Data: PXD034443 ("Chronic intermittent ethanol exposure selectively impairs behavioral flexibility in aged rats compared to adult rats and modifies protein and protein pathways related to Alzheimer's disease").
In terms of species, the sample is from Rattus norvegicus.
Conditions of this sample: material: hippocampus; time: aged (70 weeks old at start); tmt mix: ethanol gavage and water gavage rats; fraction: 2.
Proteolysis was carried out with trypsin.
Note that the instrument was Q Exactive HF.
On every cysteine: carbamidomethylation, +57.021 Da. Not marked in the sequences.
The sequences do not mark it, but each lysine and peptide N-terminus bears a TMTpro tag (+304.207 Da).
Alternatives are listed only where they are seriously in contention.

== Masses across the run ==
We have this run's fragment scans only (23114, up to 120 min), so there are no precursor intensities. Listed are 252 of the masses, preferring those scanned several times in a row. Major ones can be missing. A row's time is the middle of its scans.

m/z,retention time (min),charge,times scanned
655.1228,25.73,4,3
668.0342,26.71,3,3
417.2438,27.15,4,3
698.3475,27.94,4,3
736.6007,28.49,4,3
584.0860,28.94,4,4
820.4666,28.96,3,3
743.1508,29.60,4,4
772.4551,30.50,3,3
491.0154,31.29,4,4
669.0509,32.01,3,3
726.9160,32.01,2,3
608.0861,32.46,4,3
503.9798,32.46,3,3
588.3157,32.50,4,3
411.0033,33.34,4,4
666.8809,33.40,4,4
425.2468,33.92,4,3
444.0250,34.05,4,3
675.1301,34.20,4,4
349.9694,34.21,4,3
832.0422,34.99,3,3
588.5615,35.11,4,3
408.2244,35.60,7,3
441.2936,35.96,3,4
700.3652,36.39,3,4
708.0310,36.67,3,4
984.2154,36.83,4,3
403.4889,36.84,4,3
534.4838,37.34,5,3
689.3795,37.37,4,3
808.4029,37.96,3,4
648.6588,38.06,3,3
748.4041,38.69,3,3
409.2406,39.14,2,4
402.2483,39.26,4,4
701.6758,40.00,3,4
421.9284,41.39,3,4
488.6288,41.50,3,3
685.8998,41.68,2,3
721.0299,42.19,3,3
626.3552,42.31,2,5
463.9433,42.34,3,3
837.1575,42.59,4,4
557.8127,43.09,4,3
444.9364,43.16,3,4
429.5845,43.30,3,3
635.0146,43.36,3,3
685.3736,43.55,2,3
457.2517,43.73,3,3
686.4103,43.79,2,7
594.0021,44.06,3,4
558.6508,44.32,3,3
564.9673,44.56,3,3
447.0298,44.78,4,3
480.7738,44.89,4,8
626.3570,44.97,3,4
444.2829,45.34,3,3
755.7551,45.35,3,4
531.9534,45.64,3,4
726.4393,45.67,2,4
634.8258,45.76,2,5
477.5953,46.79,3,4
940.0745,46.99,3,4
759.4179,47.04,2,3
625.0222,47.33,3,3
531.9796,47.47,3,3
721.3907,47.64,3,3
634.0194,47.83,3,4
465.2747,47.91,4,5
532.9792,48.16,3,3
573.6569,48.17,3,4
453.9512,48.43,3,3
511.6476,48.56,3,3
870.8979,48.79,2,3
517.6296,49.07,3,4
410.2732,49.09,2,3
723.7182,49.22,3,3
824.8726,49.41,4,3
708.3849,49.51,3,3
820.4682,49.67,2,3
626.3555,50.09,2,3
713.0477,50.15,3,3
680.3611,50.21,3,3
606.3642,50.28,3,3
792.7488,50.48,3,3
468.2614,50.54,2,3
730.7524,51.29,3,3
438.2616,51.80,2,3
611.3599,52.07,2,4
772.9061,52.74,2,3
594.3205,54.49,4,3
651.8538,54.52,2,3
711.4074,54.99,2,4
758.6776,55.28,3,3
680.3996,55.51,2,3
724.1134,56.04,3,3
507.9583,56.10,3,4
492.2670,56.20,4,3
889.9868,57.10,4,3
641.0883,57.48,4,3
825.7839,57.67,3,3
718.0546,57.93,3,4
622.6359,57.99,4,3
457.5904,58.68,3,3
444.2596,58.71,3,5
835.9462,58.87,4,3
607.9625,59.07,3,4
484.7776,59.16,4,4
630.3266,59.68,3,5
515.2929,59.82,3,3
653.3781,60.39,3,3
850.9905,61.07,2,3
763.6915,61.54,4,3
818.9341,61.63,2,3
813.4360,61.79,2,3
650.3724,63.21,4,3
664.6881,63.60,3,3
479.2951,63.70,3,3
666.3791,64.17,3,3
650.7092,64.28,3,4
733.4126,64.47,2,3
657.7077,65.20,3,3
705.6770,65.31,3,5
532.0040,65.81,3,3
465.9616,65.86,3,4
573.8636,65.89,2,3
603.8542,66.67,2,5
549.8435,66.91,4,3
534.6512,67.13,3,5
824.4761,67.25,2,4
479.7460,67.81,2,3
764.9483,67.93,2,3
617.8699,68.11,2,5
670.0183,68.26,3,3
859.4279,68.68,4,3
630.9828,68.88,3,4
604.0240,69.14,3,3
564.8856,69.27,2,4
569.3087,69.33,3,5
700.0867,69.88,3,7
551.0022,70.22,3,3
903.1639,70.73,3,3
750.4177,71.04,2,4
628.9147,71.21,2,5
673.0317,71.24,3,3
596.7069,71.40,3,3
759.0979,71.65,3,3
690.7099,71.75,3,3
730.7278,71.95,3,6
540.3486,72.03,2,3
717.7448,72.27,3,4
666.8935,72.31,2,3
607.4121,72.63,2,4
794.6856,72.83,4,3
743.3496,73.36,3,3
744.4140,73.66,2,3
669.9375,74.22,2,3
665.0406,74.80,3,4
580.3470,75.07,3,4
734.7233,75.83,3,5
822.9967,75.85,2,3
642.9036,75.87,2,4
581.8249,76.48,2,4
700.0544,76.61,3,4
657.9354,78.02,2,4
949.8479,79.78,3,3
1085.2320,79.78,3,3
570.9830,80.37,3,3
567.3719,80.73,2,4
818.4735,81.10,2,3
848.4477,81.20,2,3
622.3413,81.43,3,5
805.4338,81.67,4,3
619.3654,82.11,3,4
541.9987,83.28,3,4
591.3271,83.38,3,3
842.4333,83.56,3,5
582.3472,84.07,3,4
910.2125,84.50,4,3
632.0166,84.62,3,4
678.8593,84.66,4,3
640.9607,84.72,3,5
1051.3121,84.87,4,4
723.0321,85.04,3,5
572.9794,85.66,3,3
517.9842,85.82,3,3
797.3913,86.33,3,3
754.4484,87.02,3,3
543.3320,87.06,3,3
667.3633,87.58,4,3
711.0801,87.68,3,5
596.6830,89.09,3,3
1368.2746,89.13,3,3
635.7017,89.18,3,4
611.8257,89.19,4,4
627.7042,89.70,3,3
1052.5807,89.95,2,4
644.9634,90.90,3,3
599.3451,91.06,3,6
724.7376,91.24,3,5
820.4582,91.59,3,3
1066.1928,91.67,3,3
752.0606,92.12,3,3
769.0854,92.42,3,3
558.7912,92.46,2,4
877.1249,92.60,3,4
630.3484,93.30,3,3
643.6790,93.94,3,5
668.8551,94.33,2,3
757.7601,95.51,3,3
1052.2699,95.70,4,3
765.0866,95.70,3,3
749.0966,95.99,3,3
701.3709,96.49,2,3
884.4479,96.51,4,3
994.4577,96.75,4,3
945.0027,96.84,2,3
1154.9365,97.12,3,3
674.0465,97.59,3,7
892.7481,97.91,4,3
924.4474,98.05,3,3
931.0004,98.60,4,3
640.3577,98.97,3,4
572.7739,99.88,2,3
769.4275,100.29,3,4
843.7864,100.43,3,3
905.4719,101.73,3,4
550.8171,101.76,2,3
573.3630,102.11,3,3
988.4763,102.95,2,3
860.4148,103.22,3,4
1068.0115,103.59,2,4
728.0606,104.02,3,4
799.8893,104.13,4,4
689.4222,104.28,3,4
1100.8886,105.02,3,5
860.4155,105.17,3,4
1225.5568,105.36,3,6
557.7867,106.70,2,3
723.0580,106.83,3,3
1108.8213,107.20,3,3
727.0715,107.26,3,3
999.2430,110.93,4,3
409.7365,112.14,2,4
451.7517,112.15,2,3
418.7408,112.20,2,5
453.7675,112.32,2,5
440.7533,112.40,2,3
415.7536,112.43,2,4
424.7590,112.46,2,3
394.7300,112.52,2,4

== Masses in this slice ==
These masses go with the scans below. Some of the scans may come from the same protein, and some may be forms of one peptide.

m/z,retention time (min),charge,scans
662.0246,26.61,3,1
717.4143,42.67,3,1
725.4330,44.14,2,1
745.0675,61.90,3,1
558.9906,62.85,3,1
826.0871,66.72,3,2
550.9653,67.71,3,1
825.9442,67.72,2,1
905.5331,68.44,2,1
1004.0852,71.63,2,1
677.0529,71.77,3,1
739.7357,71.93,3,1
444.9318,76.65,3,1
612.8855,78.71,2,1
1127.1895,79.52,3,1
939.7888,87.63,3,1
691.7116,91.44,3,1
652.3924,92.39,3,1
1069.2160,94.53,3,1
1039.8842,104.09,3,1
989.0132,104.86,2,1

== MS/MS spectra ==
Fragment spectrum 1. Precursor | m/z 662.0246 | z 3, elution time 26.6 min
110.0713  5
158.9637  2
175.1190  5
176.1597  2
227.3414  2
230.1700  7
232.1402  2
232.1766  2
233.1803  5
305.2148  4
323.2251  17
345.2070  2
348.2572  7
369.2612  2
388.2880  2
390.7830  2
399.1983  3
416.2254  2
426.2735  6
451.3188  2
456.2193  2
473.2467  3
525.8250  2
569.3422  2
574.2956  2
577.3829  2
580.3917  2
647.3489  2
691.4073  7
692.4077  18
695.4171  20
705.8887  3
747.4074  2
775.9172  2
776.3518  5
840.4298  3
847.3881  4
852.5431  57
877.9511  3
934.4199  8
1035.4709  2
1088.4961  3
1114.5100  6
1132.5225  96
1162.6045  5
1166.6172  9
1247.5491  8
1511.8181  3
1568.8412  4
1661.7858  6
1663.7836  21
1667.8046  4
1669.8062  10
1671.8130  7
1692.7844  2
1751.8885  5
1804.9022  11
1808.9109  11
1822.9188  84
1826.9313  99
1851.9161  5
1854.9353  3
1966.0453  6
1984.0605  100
Peak assignments:
* 175.1190 = y_1
* 232.1402 = y_2
* 416.2254 = y_4
* 473.2467 = y_5
* 574.2956 = y_6
* 776.3518 = y_8
* 847.3881 = y_9
* 934.4199 = y_10
* 1035.4709 = y_11
* 1132.5225 = y_12
* 1247.5491 = y_13
* 369.2612 = b_1²⁺
* 852.5431 = b_2
* 525.8250 = b_4²⁺
* 569.3422 = b_5²⁺
* 705.8887 = b_8²⁺
* 1511.8181 = b_9
* 1568.8412 = b_10
* 399.1983 = y_4-NH3
* 456.2193 = y_5-NH3
* 1114.5100 = y_12-H2O
* 747.4074 = b_9-H2O²⁺
* 775.9172 = b_10-H2O²⁺
* 1984.0605 = precursor
* 305.2148 = cleaved tag
Match: KDPTSAN[Deamidated]STGPSGR
Match probability: 0.90

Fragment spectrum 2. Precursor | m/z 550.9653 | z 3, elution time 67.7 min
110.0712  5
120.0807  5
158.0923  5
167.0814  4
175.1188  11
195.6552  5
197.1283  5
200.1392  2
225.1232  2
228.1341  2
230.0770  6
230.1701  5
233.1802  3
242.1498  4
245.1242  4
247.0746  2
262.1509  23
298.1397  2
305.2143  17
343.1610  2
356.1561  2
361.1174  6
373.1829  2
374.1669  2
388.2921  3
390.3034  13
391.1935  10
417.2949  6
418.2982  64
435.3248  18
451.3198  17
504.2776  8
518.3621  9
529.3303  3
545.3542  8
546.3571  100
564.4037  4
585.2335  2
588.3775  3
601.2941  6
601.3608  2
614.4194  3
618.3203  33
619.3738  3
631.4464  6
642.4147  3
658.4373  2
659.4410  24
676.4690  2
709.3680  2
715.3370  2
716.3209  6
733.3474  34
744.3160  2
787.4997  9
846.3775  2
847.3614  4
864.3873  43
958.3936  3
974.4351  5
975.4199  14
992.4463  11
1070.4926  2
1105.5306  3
Peak assignments:
* 175.1188 = y_1
* 262.1509 = y_2
* 391.1935 = y_3
* 504.2776 = y_4
* 618.3203 = y_5
* 733.3474 = y_6
* 864.3873 = y_7
* 992.4463 = y_8
* 1105.5306 = y_9
* 418.2982 = b_1
* 546.3571 = b_2
* 659.4410 = b_3
* 787.4997 = b_4
* 158.0923 = y_1-NH3
* 245.1242 = y_2-NH3
* 373.1829 = y_3-H2O
* 374.1669 = y_3-NH3
* 601.2941 = y_5-NH3
* 715.3370 = y_6-H2O
* 716.3209 = y_6-NH3
* 846.3775 = y_7-H2O
* 847.3614 = y_7-NH3
* 974.4351 = y_8-H2O
* 975.4199 = y_8-NH3
* 529.3303 = b_2-NH3
* 642.4147 = b_3-NH3
* 390.3034 = a_1
* 518.3621 = a_2
* 631.4464 = a_3
* 200.1392 = int(NL-CO)
* 228.1341 = int(NL)
* 230.0770 = int(DN)
* 242.1498 = int(QL)
* 247.0746 = int(MD)
* 343.1610 = int(DNL)
* 361.1174 = int(MDN)
* 305.2143 = cleaved tag
Match: LQLQMDNLESR
Match probability: 0.99

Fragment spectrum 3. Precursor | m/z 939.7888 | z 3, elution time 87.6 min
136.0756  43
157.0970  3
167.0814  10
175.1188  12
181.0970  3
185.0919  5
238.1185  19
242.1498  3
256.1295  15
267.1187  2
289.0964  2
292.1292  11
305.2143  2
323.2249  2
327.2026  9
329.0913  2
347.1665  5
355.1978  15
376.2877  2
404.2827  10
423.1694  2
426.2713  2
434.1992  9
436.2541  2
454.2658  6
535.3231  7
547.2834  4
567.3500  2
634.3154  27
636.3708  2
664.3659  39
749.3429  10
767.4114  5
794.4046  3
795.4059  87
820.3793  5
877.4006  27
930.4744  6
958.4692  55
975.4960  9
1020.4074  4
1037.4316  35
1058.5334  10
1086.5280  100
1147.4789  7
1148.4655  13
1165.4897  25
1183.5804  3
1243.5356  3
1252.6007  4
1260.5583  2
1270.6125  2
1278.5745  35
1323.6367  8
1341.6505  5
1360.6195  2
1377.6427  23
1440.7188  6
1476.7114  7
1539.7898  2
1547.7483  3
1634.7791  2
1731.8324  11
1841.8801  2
Peak assignments:
* 175.1188 = y_1
* 347.1665 = y_3
* 434.1992 = y_4
* 547.2834 = y_5
* 634.3154 = y_6
* 749.3429 = y_7
* 820.3793 = y_8
* 877.4006 = y_9
* 1037.4316 = y_10
* 1165.4897 = y_11
* 1278.5745 = y_12
* 1377.6427 = y_13
* 1476.7114 = y_14
* 1547.7483 = y_15
* 1634.7791 = y_16
* 1731.8324 = y_17
* 404.2827 = b_1
* 535.3231 = b_2
* 664.3659 = b_3
* 795.4059 = b_4
* 958.4692 = b_5
* 1086.5280 = b_6
* 1183.5804 = b_7
* 1270.6125 = b_8
* 1341.6505 = b_9
* 1440.7188 = b_10
* 1539.7898 = b_11
* 1020.4074 = y_10-NH3
* 1147.4789 = y_11-H2O
* 1148.4655 = y_11-NH3
* 1260.5583 = y_12-H2O
* 1360.6195 = y_13-NH3
* 1841.8801 = y_18-H2O
* 1252.6007 = b_8-H2O
* 1323.6367 = b_9-H2O
* 376.2877 = a_1
* 636.3708 = a_3
* 767.4114 = a_4
* 930.4744 = a_5
* 1058.5334 = a_6
* 157.0970 = int(PS-CO)
* 167.0814 = int(PS-H2O)
* 185.0919 = int(PS)
* 238.1185 = int(PSA-H2O)
* 242.1498 = int(LQ)
* 256.1295 = int(PSA)
* 289.0964 = int(QC)
* 292.1292 = int(YQ)
* 355.1978 = int(PSAV)
* 423.1694 = int(MYQ)
* 454.2658 = int(PSAVV)
* 567.3500 = int(PSAVVL)
* 136.0756 = imm. Y
* 305.2143 = cleaved tag
Match: VMEMYQPSAVVLQCGADSLSGDR
Match probability: 0.99

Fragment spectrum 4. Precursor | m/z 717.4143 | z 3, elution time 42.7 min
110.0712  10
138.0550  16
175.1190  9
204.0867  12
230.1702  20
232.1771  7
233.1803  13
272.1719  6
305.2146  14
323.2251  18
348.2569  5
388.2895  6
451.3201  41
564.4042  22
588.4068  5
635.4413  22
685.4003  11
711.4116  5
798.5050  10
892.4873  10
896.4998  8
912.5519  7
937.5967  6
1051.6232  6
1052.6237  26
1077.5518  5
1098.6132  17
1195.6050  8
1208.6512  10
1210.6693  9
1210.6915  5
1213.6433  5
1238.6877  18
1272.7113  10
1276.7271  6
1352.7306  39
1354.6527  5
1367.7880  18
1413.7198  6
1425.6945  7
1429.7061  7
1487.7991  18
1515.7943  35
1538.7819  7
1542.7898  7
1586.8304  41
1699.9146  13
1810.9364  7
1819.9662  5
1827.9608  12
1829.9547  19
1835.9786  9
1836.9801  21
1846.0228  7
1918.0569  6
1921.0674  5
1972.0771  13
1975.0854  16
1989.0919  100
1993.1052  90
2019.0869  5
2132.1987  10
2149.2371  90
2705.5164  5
Peak assignments:
* 451.3201 = y_1
* 564.4042 = y_2
* 635.4413 = y_3
* 798.5050 = y_4
* 912.5519 = y_5
* 1098.6132 = y_7
* 1213.6433 = y_8
* 1413.7198 = y_10
* 937.5967 = b_3
* 1052.6237 = b_4
* 1238.6877 = b_6
* 1352.7306 = b_7
* 1515.7943 = b_8
* 1586.8304 = b_9
* 1699.9146 = b_10
* 1210.6915 = a_6
* 1487.7991 = a_8
* 711.4116 = precursor-H2O³⁺
* 305.2146 = cleaved tag
Match: KAEDGENYAIK
Match probability: 0.99

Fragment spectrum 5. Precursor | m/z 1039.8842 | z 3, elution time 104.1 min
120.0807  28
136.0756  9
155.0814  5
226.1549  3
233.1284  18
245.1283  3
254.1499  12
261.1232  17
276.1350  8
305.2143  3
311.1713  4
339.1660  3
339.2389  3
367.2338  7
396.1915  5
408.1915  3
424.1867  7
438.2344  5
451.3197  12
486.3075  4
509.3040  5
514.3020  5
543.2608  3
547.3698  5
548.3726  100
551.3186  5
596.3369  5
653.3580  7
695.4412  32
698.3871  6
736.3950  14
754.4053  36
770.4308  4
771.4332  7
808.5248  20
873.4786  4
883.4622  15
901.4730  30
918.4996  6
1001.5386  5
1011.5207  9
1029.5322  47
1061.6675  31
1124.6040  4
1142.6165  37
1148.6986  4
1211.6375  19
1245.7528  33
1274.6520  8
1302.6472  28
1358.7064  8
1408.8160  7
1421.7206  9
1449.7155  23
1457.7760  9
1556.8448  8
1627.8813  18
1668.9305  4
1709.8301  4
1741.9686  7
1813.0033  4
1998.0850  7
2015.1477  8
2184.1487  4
Peak assignments:
* 451.3197 = y_1
* 548.3726 = y_2
* 695.4412 = y_3
* 808.5248 = y_4
* 1061.6675 = y_7
* 1148.6986 = y_8
* 1245.7528 = y_9
* 1408.8160 = y_10
* 1668.9305 = y_12
* 509.3040 = b_2
* 596.3369 = b_3
* 653.3580 = b_4
* 754.4053 = b_5
* 901.4730 = b_6
* 1029.5322 = b_7
* 1142.6165 = b_8
* 1302.6472 = b_9
* 1449.7155 = b_10
* 1709.8301 = b_12
* 736.3950 = b_5-H2O
* 883.4622 = b_6-H2O
* 1011.5207 = b_7-H2O
* 1124.6040 = b_8-H2O
* 873.4786 = a_6
* 1001.5386 = a_7
* 1274.6520 = a_9
* 1421.7206 = a_10
* 155.0814 = int(PG)
* 233.1284 = int(PY-CO)
* 245.1283 = int(FP)
* 254.1499 = int(PGV)
* 261.1232 = int(PY)
* 276.1350 = int(FQ)
* 339.1660 = int(PSPG)
* 367.2338 = int(PGVL)
* 408.1915 = int(FPY)
* 424.1867 = int(PYY)
* 438.2344 = int(PSPGV)
* 514.3020 = int(PGVLF)
* 551.3186 = int(PSPGVL)
* 120.0807 = imm. F
* 136.0756 = imm. Y
* 305.2143 = cleaved tag
Match: GFSGTFQLCFPYYPSPGVLFPK
Match probability: 0.99

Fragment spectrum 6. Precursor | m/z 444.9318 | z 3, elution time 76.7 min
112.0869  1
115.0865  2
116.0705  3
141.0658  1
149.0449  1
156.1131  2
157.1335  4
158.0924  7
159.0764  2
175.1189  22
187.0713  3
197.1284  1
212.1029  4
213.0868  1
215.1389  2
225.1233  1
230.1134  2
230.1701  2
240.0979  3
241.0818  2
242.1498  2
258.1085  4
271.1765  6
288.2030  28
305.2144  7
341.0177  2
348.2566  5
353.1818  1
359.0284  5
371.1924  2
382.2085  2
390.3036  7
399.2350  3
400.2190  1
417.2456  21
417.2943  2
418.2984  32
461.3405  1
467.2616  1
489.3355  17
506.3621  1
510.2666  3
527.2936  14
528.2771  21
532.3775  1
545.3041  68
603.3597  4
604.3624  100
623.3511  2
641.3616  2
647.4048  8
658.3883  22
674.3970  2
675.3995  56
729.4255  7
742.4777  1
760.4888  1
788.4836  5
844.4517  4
Peak assignments:
* 175.1189 = y_1
* 288.2030 = y_2
* 417.2456 = y_3
* 545.3041 = y_4
* 658.3883 = y_5
* 729.4255 = y_6
* 844.4517 = y_7
* 418.2984 = b_1
* 489.3355 = b_2
* 604.3624 = b_3
* 675.3995 = b_4
* 788.4836 = b_5
* 158.0924 = y_1-NH3
* 271.1765 = y_2-NH3
* 399.2350 = y_3-H2O
* 400.2190 = y_3-NH3
* 527.2936 = y_4-H2O
* 528.2771 = y_4-NH3
* 641.3616 = y_5-NH3
* 390.3036 = a_1
* 461.3405 = a_2
* 647.4048 = a_4
* 760.4888 = a_5
* 159.0764 = int(AD-CO)
* 187.0713 = int(AD)
* 230.1134 = int(QE-CO)
* 240.0979 = int(QE-H2O)
* 242.1498 = int(LQ)
* 258.1085 = int(QE)
* 353.1818 = int(LQE-H2O)
* 371.1924 = int(LQE)
* 112.0869 = imm. R-NH3
* 305.2144 = cleaved tag
Match: LADALQELR
Match probability: 0.99

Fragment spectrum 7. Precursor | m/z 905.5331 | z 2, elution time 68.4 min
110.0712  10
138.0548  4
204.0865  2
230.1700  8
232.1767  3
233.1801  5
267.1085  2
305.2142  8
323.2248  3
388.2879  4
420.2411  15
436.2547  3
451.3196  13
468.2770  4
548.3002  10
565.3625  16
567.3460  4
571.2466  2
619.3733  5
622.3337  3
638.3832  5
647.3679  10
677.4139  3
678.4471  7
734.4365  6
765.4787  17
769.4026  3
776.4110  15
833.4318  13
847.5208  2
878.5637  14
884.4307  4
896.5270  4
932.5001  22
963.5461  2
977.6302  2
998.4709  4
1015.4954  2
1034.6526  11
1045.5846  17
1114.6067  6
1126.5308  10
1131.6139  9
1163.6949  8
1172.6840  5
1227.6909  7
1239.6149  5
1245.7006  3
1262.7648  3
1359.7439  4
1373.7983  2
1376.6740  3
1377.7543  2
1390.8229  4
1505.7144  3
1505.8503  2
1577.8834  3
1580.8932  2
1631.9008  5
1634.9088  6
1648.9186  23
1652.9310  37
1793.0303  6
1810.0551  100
Peak assignments:
* 451.3196 = y_1
* 565.3625 = y_2
* 678.4471 = y_3
* 765.4787 = y_4
* 878.5637 = y_5
* 977.6302 = y_6
* 1034.6526 = y_7
* 1163.6949 = y_8
* 1262.7648 = y_9
* 1390.8229 = y_10
* 420.2411 = b_1
* 548.3002 = b_2
* 647.3679 = b_3
* 776.4110 = b_4
* 833.4318 = b_5
* 932.5001 = b_6
* 1045.5846 = b_7
* 1245.7006 = b_9
* 1359.7439 = b_10
* 1373.7983 = y_10-NH3
* 1114.6067 = b_8-H2O
* 1227.6909 = b_9-H2O
* 619.3733 = a_3
* 896.5270 = precursor-H2O²⁺
* 1810.0551 = precursor
* 305.2142 = cleaved tag
Match: DQVEGVLSINK
Match probability: 0.99

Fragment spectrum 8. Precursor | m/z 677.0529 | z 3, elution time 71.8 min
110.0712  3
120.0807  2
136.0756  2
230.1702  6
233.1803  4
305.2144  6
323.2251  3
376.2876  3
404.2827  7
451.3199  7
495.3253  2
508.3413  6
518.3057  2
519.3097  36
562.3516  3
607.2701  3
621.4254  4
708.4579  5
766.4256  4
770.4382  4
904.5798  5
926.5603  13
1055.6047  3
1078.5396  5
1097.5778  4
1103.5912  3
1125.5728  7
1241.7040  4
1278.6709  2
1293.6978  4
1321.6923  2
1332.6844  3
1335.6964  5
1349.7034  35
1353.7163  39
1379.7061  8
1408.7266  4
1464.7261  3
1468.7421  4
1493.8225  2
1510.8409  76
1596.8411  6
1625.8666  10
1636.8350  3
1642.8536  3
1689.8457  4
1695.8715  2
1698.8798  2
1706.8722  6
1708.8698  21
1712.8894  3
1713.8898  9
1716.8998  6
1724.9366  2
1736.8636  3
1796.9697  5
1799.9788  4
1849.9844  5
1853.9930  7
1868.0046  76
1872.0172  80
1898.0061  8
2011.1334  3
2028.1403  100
Peak assignments:
* 451.3199 = y_1
* 508.3413 = y_2
* 621.4254 = y_3
* 708.4579 = y_4
* 904.5798 = y_6
* 1055.6047 = y_7
* 1241.7040 = y_9
* 1510.8409 = y_12
* 1625.8666 = y_13
* 404.2827 = b_1
* 519.3097 = b_2
* 1125.5728 = b_8
* 1321.6923 = b_10
* 1408.7266 = b_11
* 1493.8225 = y_12-NH3
* 770.4382 = b_5-H2O
* 376.2876 = a_1
* 1097.5778 = a_8
* 1293.6978 = a_10
* 607.2701 = int(PTASVE[Cation:Na])
* 305.2144 = cleaved tag
Match: VDPTASVEPVSLGK and a sodium ion in place of a proton (+21.982 Da), position not fixed by the fragments
Match probability: 0.90

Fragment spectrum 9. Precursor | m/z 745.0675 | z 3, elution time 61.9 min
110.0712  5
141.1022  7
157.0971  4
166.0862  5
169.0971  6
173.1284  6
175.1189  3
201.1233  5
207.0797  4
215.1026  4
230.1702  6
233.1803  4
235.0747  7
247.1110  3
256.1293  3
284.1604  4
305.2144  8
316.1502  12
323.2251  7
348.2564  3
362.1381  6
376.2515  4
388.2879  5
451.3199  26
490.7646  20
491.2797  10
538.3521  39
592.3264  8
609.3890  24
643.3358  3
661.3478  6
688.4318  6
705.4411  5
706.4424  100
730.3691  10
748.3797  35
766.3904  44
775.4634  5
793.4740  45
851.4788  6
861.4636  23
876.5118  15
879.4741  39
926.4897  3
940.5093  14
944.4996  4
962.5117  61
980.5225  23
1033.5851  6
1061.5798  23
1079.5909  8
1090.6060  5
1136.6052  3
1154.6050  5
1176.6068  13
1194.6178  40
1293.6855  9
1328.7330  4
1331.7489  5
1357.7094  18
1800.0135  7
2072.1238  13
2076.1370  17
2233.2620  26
Peak assignments:
* 451.3199 = y_1
* 538.3521 = y_2
* 609.3890 = y_3
* 706.4424 = y_4
* 793.4740 = y_5
* 940.5093 = y_6
* 1154.6050 = y_8
* 376.2515 = b_1
* 491.2797 = b_2
* 592.3264 = b_3
* 766.3904 = b_5
* 879.4741 = b_6
* 980.5225 = b_7
* 1079.5909 = b_8
* 1194.6178 = b_9
* 1293.6855 = b_10
* 688.4318 = y_4-H2O
* 775.4634 = y_5-H2O
* 876.5118 = y_6-CH4SO
* 1090.6060 = y_8-CH4SO
* 661.3478 = b_4-H2O
* 748.3797 = b_5-H2O
* 861.4636 = b_6-H2O
* 962.5117 = b_7-H2O
* 1061.5798 = b_8-H2O
* 1176.6068 = b_9-H2O
* 348.2564 = a_1
* 851.4788 = a_6
* 141.1022 = int(PA-CO)
* 169.0971 = int(PA)
* 173.1284 = int(SL-CO)
* 201.1233 = int(SL)
* 207.0797 = int(M[Oxidation]S-CO)
* 215.1026 = int(VD)
* 235.0747 = int(M[Oxidation]S)
* 247.1110 = int(VM[Oxidation])
* 256.1293 = int(SPA)
* 316.1502 = int(TVD)
* 362.1381 = int(DVM[Oxidation])
* 305.2144 = cleaved tag
Match: ADTSSLTVDVM[Oxidation]SPASK
Match probability: 0.99

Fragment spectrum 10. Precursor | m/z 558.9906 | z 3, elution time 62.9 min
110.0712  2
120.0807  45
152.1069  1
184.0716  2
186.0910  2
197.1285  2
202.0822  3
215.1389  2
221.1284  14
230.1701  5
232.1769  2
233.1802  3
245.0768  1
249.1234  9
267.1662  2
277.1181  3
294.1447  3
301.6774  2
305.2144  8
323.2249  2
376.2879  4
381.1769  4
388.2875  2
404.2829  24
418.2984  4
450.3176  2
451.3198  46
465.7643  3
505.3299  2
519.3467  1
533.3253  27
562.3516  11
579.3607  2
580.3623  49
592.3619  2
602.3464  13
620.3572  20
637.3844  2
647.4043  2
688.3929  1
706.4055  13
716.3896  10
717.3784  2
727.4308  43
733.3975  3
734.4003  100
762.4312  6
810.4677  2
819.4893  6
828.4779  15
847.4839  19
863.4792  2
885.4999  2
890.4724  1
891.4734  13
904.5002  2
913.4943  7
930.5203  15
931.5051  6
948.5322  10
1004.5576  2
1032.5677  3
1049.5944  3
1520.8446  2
Peak assignments:
* 451.3198 = y_1
* 580.3623 = y_2
* 727.4308 = y_3
* 828.4779 = y_4
* 404.2829 = b_1
* 533.3253 = b_2
* 620.3572 = b_3
* 734.4003 = b_4
* 847.4839 = b_5
* 948.5322 = b_6
* 562.3516 = y_2-H2O
* 810.4677 = y_4-H2O
* 602.3464 = b_3-H2O
* 716.3896 = b_4-H2O
* 717.3784 = b_4-NH3
* 930.5203 = b_6-H2O
* 931.5051 = b_6-NH3
* 376.2879 = a_1
* 505.3299 = a_2
* 592.3619 = a_3
* 706.4055 = a_4
* 819.4893 = a_5
* 184.0716 = int(SN-H2O)
* 197.1285 = int(LT-H2O)
* 202.0822 = int(SN)
* 215.1389 = int(LT)
* 221.1284 = int(TF-CO)
* 249.1234 = int(TF)
* 277.1181 = int(FE)
* 120.0807 = imm. F
* 305.2144 = cleaved tag
Match: VESNLTFEK
Match probability: 0.99

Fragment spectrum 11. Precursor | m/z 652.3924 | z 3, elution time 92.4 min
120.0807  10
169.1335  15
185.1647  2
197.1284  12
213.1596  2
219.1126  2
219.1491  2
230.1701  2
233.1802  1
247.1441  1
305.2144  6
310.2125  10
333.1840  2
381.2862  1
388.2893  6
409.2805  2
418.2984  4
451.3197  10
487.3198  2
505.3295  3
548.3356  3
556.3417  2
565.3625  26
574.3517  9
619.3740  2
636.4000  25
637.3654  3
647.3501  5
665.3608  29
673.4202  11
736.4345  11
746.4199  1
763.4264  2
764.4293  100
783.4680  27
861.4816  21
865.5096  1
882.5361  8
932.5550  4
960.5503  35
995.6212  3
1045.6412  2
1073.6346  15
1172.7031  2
Peak assignments:
* 451.3197 = y_1
* 565.3625 = y_2
* 636.4000 = y_3
* 783.4680 = y_4
* 882.5361 = y_5
* 995.6212 = y_6
* 418.2984 = b_1
* 505.3295 = b_2
* 665.3608 = b_3
* 764.4293 = b_4
* 861.4816 = b_5
* 960.5503 = b_6
* 1073.6346 = b_7
* 1172.7031 = b_8
* 548.3356 = y_2-NH3
* 619.3740 = y_3-NH3
* 865.5096 = y_5-NH3
* 487.3198 = b_2-H2O
* 647.3501 = b_3-H2O
* 746.4199 = b_4-H2O
* 637.3654 = a_3
* 736.4345 = a_4
* 932.5550 = a_6
* 1045.6412 = a_7
* 169.1335 = int(VP-CO)
* 185.1647 = int(VL-CO)
* 197.1284 = int(VP)
* 213.1596 = int(VL)
* 219.1126 = int(FA)
* 219.1491 = int(VF-CO)
* 247.1441 = int(VF)
* 310.2125 = int(PVL)
* 409.2805 = int(VPVL)
* 120.0807 = imm. F
* 305.2144 = cleaved tag
Match: LSCVPVLVFANK
Match probability: 0.99

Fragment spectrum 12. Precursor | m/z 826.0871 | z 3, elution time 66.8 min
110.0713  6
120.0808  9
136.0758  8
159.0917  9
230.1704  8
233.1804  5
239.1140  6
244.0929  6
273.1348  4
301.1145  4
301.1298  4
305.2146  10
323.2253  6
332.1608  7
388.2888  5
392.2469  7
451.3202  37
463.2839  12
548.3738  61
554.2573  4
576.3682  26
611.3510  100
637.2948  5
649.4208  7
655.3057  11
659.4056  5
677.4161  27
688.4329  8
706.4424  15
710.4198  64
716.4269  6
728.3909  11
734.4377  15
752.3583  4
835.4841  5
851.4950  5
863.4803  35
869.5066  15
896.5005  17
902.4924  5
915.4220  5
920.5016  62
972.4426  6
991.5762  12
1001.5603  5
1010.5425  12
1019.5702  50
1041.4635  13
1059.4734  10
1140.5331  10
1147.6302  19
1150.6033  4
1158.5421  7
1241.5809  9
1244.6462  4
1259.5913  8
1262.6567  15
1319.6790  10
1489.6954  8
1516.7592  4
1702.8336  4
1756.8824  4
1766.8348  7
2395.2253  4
Peak assignments:
* 451.3202 = y_1
* 611.3510 = y_2
* 710.4198 = y_3
* 896.5005 = y_4
* 1010.5425 = y_5
* 392.2469 = b_1
* 463.2839 = b_2
* 576.3682 = b_3
* 677.4161 = b_4
* 734.4377 = b_5
* 863.4803 = b_6
* 920.5016 = b_7
* 1019.5702 = b_8
* 1147.6302 = b_9
* 1262.6567 = b_10
* 1319.6790 = b_11
* 1766.8348 = b_14
* 1150.6033 = y_7-CH4SO
* 659.4056 = b_4-H2O
* 716.4269 = b_5-H2O
* 902.4924 = b_7-H2O
* 1001.5603 = b_8-H2O
* 1244.6462 = b_10-H2O
* 1516.7592 = b_13-CH4SO
* 1702.8336 = b_14-CH4SO
* 548.3738 = a_3
* 649.4208 = a_4
* 706.4424 = a_5
* 835.4841 = a_6
* 991.5762 = a_8
* 244.0929 = int(QD)
* 273.1348 = int(NW-CO)
* 301.1145 = int(QDG)
* 301.1298 = int(NW)
* 159.0917 = imm. W
* 305.2146 = cleaved tag
Match: SALTGEGVQDGM[Oxidation]NWVCK
Match probability: 0.99

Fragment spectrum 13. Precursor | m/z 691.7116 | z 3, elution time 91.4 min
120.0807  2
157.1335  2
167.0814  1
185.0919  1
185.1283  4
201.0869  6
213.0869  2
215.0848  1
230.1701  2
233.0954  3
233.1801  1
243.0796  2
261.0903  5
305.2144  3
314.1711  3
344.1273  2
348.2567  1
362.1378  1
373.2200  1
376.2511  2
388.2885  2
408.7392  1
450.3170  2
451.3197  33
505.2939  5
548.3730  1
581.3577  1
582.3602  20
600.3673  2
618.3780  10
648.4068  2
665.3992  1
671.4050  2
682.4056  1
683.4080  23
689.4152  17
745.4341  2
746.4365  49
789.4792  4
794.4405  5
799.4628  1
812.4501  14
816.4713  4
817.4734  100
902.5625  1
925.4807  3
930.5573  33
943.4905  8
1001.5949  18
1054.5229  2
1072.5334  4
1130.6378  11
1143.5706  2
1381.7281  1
Peak assignments:
* 451.3197 = y_1
* 582.3602 = y_2
* 683.4080 = y_3
* 812.4501 = y_4
* 943.4905 = y_5
* 1072.5334 = y_6
* 1143.5706 = y_7
* 376.2511 = b_1
* 505.2939 = b_2
* 618.3780 = b_3
* 689.4152 = b_4
* 746.4365 = b_5
* 817.4734 = b_6
* 930.5573 = b_7
* 1001.5949 = b_8
* 1130.6378 = b_9
* 665.3992 = y_3-H2O
* 794.4405 = y_4-H2O
* 925.4807 = y_5-H2O
* 1054.5229 = y_6-H2O
* 600.3673 = b_3-H2O
* 671.4050 = b_4-H2O
* 799.4628 = b_6-H2O
* 348.2567 = a_1
* 789.4792 = a_6
* 902.5625 = a_7
* 157.1335 = int(LA-CO)
* 185.1283 = int(LA)
* 201.0869 = int(AE)
* 215.0848 = int(TM-H2O)
* 233.0954 = int(TM)
* 243.0796 = int(EM-H2O)
* 261.0903 = int(EM)
* 314.1711 = int(ELA)
* 344.1273 = int(MET-H2O)
* 362.1378 = int(MET)
* 305.2144 = cleaved tag
Match: AELAGALAEMETMK
Match probability: 0.99

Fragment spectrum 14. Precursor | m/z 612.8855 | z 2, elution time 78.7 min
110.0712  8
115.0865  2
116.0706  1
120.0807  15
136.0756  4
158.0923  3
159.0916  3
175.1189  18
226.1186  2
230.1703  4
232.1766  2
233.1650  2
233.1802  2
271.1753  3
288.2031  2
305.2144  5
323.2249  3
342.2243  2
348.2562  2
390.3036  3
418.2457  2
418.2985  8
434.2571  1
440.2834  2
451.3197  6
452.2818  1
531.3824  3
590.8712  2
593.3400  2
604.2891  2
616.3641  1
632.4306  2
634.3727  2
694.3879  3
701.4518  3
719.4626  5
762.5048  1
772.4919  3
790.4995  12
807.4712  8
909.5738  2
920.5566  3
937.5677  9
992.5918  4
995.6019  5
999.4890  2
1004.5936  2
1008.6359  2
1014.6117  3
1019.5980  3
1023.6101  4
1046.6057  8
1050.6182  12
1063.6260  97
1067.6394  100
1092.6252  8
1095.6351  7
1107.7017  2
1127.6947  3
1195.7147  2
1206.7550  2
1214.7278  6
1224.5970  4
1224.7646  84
Peak assignments:
* 175.1189 = y_1
* 288.2031 = y_2
* 593.3400 = y_5
* 694.3879 = y_6
* 807.4712 = y_7
* 418.2985 = b_1
* 531.3824 = b_2
* 632.4306 = b_3
* 719.4626 = b_4
* 790.4995 = b_5
* 937.5677 = b_6
* 158.0923 = y_1-NH3
* 271.1753 = y_2-NH3
* 418.2457 = y_3-NH3
* 701.4518 = b_4-H2O
* 772.4919 = b_5-H2O
* 390.3036 = a_1
* 762.5048 = a_5
* 909.5738 = a_6
* 1224.7646 = precursor
* 120.0807 = imm. F
* 305.2144 = cleaved tag
Match: LLTSAFIR
Match probability: 0.99

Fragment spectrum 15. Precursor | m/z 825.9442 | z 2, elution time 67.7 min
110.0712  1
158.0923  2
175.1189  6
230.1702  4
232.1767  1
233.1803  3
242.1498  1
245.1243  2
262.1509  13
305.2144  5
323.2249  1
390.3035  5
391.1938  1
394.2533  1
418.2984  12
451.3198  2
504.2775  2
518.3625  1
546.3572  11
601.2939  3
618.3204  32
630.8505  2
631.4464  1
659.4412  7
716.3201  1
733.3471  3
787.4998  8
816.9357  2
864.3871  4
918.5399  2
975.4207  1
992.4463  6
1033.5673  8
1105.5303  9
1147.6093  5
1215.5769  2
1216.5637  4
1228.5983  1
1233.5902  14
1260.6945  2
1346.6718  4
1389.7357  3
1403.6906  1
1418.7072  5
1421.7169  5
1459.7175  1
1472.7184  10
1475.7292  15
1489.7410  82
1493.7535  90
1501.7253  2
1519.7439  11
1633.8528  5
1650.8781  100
Same neutral mass as scan 2, at another charge and at about the same time. The peaks in common include that scan's y_2, y_3, y_4, y_5, y_6, y_7, y_8 and y_9.
Peak assignments:
* 175.1189 = y_1
* 262.1509 = y_2
* 391.1938 = y_3
* 504.2775 = y_4
* 618.3204 = y_5
* 733.3471 = y_6
* 864.3871 = y_7
* 992.4463 = y_8
* 1105.5303 = y_9
* 1233.5902 = y_10
* 418.2984 = b_1
* 546.3572 = b_2
* 659.4412 = b_3
* 787.4998 = b_4
* 918.5399 = b_5
* 1033.5673 = b_6
* 1147.6093 = b_7
* 1260.6945 = b_8
* 1389.7357 = b_9
* 158.0923 = y_1-NH3
* 245.1243 = y_2-NH3
* 601.2939 = y_5-NH3
* 716.3201 = y_6-NH3
* 975.4207 = y_8-NH3
* 1215.5769 = y_10-H2O
* 1216.5637 = y_10-NH3
* 390.3035 = a_1
* 518.3625 = a_2
* 631.4464 = a_3
* 816.9357 = precursor-H2O²⁺
* 1650.8781 = precursor
* 305.2144 = cleaved tag
Match: LQLQMDNLESR
Match probability: 0.99

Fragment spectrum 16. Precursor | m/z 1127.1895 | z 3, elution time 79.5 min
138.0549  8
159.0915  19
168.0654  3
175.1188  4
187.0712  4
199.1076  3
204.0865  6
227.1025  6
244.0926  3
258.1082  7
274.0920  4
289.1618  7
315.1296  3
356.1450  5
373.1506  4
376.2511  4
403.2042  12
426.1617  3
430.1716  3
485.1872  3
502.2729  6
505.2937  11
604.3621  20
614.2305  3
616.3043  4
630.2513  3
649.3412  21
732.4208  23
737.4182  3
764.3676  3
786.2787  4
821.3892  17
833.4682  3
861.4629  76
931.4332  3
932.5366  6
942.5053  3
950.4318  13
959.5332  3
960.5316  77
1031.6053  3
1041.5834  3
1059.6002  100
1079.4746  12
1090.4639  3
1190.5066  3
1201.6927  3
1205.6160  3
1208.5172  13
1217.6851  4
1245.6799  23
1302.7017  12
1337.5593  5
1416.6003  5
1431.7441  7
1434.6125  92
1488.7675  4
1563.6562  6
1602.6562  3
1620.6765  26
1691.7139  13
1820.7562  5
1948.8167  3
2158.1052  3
Peak assignments:
* 175.1188 = y_1
* 289.1618 = y_3
* 403.2042 = y_4
* 502.2729 = y_5
* 649.3412 = y_6
* 764.3676 = y_7
* 821.3892 = y_8
* 950.4318 = y_9
* 1079.4746 = y_10
* 1208.5172 = y_11
* 1337.5593 = y_12
* 1434.6125 = y_13
* 1563.6562 = y_14
* 1620.6765 = y_15
* 1691.7139 = y_16
* 1820.7562 = y_17
* 1948.8167 = y_19
* 376.2511 = b_1
* 505.2937 = b_2
* 604.3621 = b_3
* 732.4208 = b_4
* 861.4629 = b_5
* 960.5316 = b_6
* 1059.6002 = b_7
* 1245.6799 = b_8
* 1302.7017 = b_9
* 1431.7441 = b_10
* 1488.7675 = b_11
* 1190.5066 = y_11-H2O
* 1416.6003 = y_13-H2O
* 1602.6562 = y_15-H2O
* 1041.5834 = b_7-H2O
* 833.4682 = a_5
* 932.5366 = a_6
* 1031.6053 = a_7
* 1217.6851 = a_8
* 187.0712 = int(GE)
* 199.1076 = int(EP-CO)
* 227.1025 = int(EP)
* 244.0926 = int(GEG)
* 258.1082 = int(QE)
* 315.1296 = int(GEGA)
* 356.1450 = int(EPE)
* 373.1506 = int(WGE)
* 430.1716 = int(WGEG)
* 485.1872 = int(EPEE)
* 614.2305 = int(PEEEE)
* 159.0915 = imm. W
Match: AEVQEVVWGEGAEAGEPEEEEGDFVNGGR
Match probability: 0.99

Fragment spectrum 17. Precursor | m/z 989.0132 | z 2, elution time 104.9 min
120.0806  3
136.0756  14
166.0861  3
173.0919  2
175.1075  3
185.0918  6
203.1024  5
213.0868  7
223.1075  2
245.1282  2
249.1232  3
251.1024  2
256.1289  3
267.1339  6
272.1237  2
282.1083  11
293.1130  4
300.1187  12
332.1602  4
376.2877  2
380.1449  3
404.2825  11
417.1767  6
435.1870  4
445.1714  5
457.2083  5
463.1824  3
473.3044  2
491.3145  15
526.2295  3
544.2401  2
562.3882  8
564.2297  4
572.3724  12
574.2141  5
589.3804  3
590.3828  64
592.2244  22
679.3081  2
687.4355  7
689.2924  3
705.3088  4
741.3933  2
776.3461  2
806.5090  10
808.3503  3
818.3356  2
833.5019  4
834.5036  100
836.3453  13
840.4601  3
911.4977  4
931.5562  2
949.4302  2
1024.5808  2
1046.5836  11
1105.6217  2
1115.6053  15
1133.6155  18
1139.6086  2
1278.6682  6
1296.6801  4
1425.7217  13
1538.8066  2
Peak assignments:
* 166.0861 = y_1
* 267.1339 = y_2
* 404.2825 = b_1
* 491.3145 = b_2
* 590.3828 = b_3
* 687.4355 = b_4
* 834.5036 = b_5
* 931.5562 = b_6
* 1046.5836 = b_7
* 1133.6155 = b_8
* 1296.6801 = b_9
* 1425.7217 = b_10
* 1538.8066 = b_11
* 249.1232 = y_2-H2O
* 473.3044 = b_2-H2O
* 572.3724 = b_3-H2O
* 1115.6053 = b_8-H2O
* 1278.6682 = b_9-H2O
* 376.2877 = a_1
* 562.3882 = a_3
* 806.5090 = a_5
* 1105.6217 = a_8
* 173.0919 = int(AT)
* 175.1075 = int(TT-CO)
* 185.0918 = int(PD-CO)
* 203.1024 = int(TT)
* 213.0868 = int(PD)
* 223.1075 = int(SY-CO)
* 245.1282 = int(PF)
* 251.1024 = int(SY)
* 282.1083 = int(PDS-H2O)
* 293.1130 = int(YE)
* 300.1187 = int(PDS)
* 380.1449 = int(SYE)
* 457.2083 = int(PFPD)
* 463.1824 = int(PDSY)
* 544.2401 = int(PFPDS)
* 592.2244 = int(PDSYE)
* 705.3088 = int(PDSYEI)
* 120.0806 = imm. F
* 136.0756 = imm. Y
Match: VSVPFPDSYEIATTF
Match probability: 0.99

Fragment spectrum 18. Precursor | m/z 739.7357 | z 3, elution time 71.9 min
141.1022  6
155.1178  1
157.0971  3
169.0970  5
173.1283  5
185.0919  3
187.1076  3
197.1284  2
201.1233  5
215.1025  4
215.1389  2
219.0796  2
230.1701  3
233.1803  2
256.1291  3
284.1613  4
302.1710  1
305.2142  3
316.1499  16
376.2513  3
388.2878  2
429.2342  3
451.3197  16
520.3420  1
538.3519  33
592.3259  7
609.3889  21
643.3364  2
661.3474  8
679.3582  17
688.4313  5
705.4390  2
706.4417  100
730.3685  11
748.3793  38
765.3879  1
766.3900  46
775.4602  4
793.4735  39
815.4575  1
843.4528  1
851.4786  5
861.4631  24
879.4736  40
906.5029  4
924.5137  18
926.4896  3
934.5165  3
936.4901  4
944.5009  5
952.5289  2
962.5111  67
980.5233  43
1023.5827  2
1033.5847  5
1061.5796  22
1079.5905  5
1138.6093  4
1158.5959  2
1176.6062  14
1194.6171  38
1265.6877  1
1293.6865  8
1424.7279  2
Against scan 9, this peptide measures about 16.00 Da lighter. Recurring here: scan 9's b_8, b_9, b_10, y_1, y_2, y_3, y_4 and y_5. Moved by the same mass: scan 9's y_6 to 924.5137, y_8 to 1138.6093.
Peak assignments:
* 451.3197 = y_1
* 538.3519 = y_2
* 609.3889 = y_3
* 706.4417 = y_4
* 793.4735 = y_5
* 924.5137 = y_6
* 1023.5827 = y_7
* 1138.6093 = y_8
* 376.2513 = b_1
* 592.3259 = b_3
* 679.3582 = b_4
* 766.3900 = b_5
* 879.4736 = b_6
* 980.5233 = b_7
* 1079.5905 = b_8
* 1194.6171 = b_9
* 1293.6865 = b_10
* 1424.7279 = b_11
* 520.3420 = y_2-H2O
* 688.4313 = y_4-H2O
* 775.4602 = y_5-H2O
* 906.5029 = y_6-H2O
* 661.3474 = b_4-H2O
* 748.3793 = b_5-H2O
* 861.4631 = b_6-H2O
* 962.5111 = b_7-H2O
* 1061.5796 = b_8-H2O
* 1176.6062 = b_9-H2O
* 851.4786 = a_6
* 952.5289 = a_7
* 1265.6877 = a_10
* 141.1022 = int(PA-CO)
* 157.0971 = int(SP-CO)
* 169.0970 = int(PA)
* 173.1283 = int(SL-CO)
* 185.0919 = int(SP)
* 187.1076 = int(VD-CO)
* 197.1284 = int(LT-H2O)
* 201.1233 = int(SL)
* 215.1025 = int(VD)
* 215.1389 = int(LT)
* 219.0796 = int(MS)
* 256.1291 = int(SPA)
* 284.1613 = int(SLT-H2O)
* 302.1710 = int(SLT)
* 316.1499 = int(TVD)
* 429.2342 = int(LTVD)
* 305.2142 = cleaved tag
Match: ADTSSLTVDVMSPASK
Match probability: 0.99

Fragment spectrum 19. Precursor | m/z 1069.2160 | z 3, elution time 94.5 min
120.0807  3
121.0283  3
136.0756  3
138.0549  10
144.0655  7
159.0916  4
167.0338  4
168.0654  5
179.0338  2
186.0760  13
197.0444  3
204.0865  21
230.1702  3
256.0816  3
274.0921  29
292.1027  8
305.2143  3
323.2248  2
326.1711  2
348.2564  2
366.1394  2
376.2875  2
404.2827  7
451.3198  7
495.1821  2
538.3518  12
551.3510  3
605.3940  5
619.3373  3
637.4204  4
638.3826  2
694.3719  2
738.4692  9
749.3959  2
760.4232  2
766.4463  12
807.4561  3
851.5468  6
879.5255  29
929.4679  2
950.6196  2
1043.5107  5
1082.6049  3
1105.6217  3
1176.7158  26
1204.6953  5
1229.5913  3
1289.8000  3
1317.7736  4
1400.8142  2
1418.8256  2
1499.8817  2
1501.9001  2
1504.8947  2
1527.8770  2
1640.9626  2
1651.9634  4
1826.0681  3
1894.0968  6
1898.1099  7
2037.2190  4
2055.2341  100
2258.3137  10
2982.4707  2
Peak assignments:
* 451.3198 = y_1
* 538.3518 = y_2
* 637.4204 = y_3
* 738.4692 = y_4
* 851.5468 = y_5
* 950.6196 = y_6
* 1176.7158 = y_8
* 1289.8000 = y_9
* 1504.8947 = y_11
* 1651.9634 = y_12
* 404.2827 = b_1
* 551.3510 = b_2
* 638.3826 = b_3
* 766.4463 = b_4
* 879.5255 = b_5
* 1105.6217 = b_7
* 1204.6953 = b_8
* 1317.7736 = b_9
* 1418.8256 = b_10
* 1400.8142 = b_10-H2O
* 1499.8817 = b_11-H2O
* 376.2875 = a_1
* 138.0549 = HexNAc fragment
* 144.0655 = HexNAc fragment
* 168.0654 = HexNAc-2H2O
* 186.0760 = HexNAc-H2O
* 204.0865 = HexNAc
* 274.0921 = NeuAc-H2O
* 292.1027 = NeuAc
* 366.1394 = HexHexNAc
* 2055.2341 = Y0
* 2258.3137 = Y1
* 326.1711 = int(PEV)
* 120.0807 = imm. F
* 305.2143 = cleaved tag
Match: VFSQIPEVITVSK with O-linked sugar of composition HexNAc2Hex1NeuAc2 (+1150.402 Da) (unlocalised)
Match probability: 0.90

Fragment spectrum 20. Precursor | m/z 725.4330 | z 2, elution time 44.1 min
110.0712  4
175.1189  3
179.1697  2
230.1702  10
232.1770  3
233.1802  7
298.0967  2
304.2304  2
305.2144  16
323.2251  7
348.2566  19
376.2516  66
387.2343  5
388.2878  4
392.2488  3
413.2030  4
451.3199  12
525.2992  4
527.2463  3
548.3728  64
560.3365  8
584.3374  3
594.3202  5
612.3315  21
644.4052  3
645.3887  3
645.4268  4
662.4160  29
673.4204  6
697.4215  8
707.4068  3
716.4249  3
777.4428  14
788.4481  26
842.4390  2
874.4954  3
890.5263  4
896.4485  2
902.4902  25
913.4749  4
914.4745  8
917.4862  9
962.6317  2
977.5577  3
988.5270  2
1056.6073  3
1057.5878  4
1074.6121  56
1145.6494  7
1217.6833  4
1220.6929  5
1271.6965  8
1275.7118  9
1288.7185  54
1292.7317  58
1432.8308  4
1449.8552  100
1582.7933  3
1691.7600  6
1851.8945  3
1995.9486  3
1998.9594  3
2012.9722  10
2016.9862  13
Peak assignments:
* 451.3199 = y_1
* 548.3728 = y_2
* 662.4160 = y_3
* 777.4428 = y_4
* 890.5263 = y_5
* 977.5577 = y_6
* 1074.6121 = y_7
* 376.2516 = b_1
* 560.3365 = b_3
* 673.4204 = b_4
* 788.4481 = b_5
* 902.4902 = b_6
* 644.4052 = y_3-H2O
* 645.3887 = y_3-NH3
* 1056.6073 = y_7-H2O
* 1057.5878 = y_7-NH3
* 348.2566 = a_1
* 645.4268 = a_4
* 874.4954 = a_6
* 716.4249 = precursor-H2O²⁺
* 1449.8552 = precursor
* 413.2030 = int(PSID)
* 527.2463 = int(PSIDN)
* 305.2144 = cleaved tag
Match: APSIDNPK
Match probability: 0.99

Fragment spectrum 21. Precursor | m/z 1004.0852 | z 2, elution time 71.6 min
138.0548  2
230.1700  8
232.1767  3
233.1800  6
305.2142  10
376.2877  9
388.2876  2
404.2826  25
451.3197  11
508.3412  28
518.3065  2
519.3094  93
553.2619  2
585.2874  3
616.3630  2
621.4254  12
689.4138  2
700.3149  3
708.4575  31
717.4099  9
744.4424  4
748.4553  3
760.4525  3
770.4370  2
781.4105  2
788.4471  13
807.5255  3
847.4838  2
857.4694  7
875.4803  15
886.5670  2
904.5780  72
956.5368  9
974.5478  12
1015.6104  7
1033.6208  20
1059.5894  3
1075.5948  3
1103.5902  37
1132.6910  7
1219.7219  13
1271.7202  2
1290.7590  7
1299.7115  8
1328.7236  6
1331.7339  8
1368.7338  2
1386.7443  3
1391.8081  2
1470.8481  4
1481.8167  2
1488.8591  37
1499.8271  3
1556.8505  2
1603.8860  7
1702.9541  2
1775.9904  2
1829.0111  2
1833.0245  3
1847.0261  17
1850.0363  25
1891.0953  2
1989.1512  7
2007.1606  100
Compared with scan 8, this peptide measures about 21.98 Da lighter. Recurring here: scan 8's b_1, b_2, y_1, y_2, y_3, y_4 and y_6. Shifted by that mass: that scan's b_8 to 1103.5902, b_10 to 1299.7115, b_11 to 1386.7443, y_7 to 1033.6208, y_9 to 1219.7219.
Peak assignments:
* 451.3197 = y_1
* 508.3412 = y_2
* 621.4254 = y_3
* 708.4575 = y_4
* 807.5255 = y_5
* 904.5780 = y_6
* 1033.6208 = y_7
* 1132.6910 = y_8
* 1219.7219 = y_9
* 1290.7590 = y_10
* 1391.8081 = y_11
* 1488.8591 = y_12
* 1603.8860 = y_13
* 404.2826 = b_1
* 519.3094 = b_2
* 616.3630 = b_3
* 717.4099 = b_4
* 788.4471 = b_5
* 875.4803 = b_6
* 974.5478 = b_7
* 1103.5902 = b_8
* 1299.7115 = b_10
* 1386.7443 = b_11
* 1499.8271 = b_12
* 1556.8505 = b_13
* 886.5670 = y_6-H2O
* 1015.6104 = y_7-H2O
* 1470.8481 = y_12-H2O
* 770.4370 = b_5-H2O
* 857.4694 = b_6-H2O
* 956.5368 = b_7-H2O
* 1368.7338 = b_11-H2O
* 1481.8167 = b_12-H2O
* 376.2877 = a_1
* 689.4138 = a_4
* 760.4525 = a_5
* 847.4838 = a_6
* 1075.5948 = a_8
* 1271.7202 = a_10
* 2007.1606 = precursor
* 585.2874 = int(PTASVE)
* 305.2142 = cleaved tag
Match: VDPTASVEPVSLGK
Match probability: 0.99

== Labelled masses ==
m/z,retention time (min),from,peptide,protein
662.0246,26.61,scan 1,KDPTSAN[Deamidated]STGPSGR,Gprin1
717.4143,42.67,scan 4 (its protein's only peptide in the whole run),KAEDGENYAIK,Tbca (rests on one peptide)
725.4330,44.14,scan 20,APSIDNPK,Plxna1
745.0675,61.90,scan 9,ADTSSLTVDVM[Oxidation]SPASK,Gorasp2
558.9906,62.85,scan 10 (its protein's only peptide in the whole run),VESNLTFEK,Serpinb9 (rests on one peptide)
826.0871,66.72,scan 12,SALTGEGVQDGM[Oxidation]NWVCK,Arl3
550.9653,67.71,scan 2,LQLQMDNLESR,Plxna1
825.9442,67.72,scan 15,LQLQMDNLESR,Plxna1
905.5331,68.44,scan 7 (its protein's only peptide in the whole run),DQVEGVLSINK,Dnajb14 (rests on one peptide)
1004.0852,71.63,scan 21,VDPTASVEPVSLGK,Gprin1
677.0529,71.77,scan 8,"VDPTASVEPVSLGK and a sodium ion in place of a proton (+21.982 Da), position not fixed by the fragments",Gprin1
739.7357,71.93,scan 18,ADTSSLTVDVMSPASK,Gorasp2
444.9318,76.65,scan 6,LADALQELR,Lmna
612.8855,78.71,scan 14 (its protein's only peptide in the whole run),LLTSAFIR,Otub2 (rests on one peptide)
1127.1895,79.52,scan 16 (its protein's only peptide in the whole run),AEVQEVVWGEGAEAGEPEEEEGDFVNGGR,Slc12a9 (rests on one peptide)
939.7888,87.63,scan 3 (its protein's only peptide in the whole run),VMEMYQPSAVVLQCGADSLSGDR,Hdac2 (rests on one peptide)
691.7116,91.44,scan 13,AELAGALAEMETMK,Rabep2
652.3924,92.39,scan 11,LSCVPVLVFANK,Arl3
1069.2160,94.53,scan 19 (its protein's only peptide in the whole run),VFSQIPEVITVSK with O-linked sugar of composition HexNAc2Hex1NeuAc2 (+1150.402 Da) (unlocalised),Vcan (rests on one peptide)
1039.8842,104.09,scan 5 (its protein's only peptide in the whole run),GFSGTFQLCFPYYPSPGVLFPK,Hp1bp3 (rests on one peptide)
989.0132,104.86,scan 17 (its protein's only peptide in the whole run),VSVPFPDSYEIATTF,Spcs3 (rests on one peptide)

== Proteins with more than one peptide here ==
- Scans 1, 8 and 21: 2 peptides of G protein-regulated inducer of neurite outgrowth 1 (Gprin1, A0A8I6AJM0). These scans cover residues 329-342 and 584-597 of its 914 residues.
- Scans 2, 15 and 20: 2 peptides of Plexin-A1 (Plxna1, A0A8I6AGW9). These scans cover residues 1205-1212 and 1380-1390 of its 1995 residues.
- Scans 11 and 12: 2 peptides of ADP-ribosylation factor-like protein 3 (Arl3, P37996). These scans cover residues 116-127 and 159-175 of its 182 residues.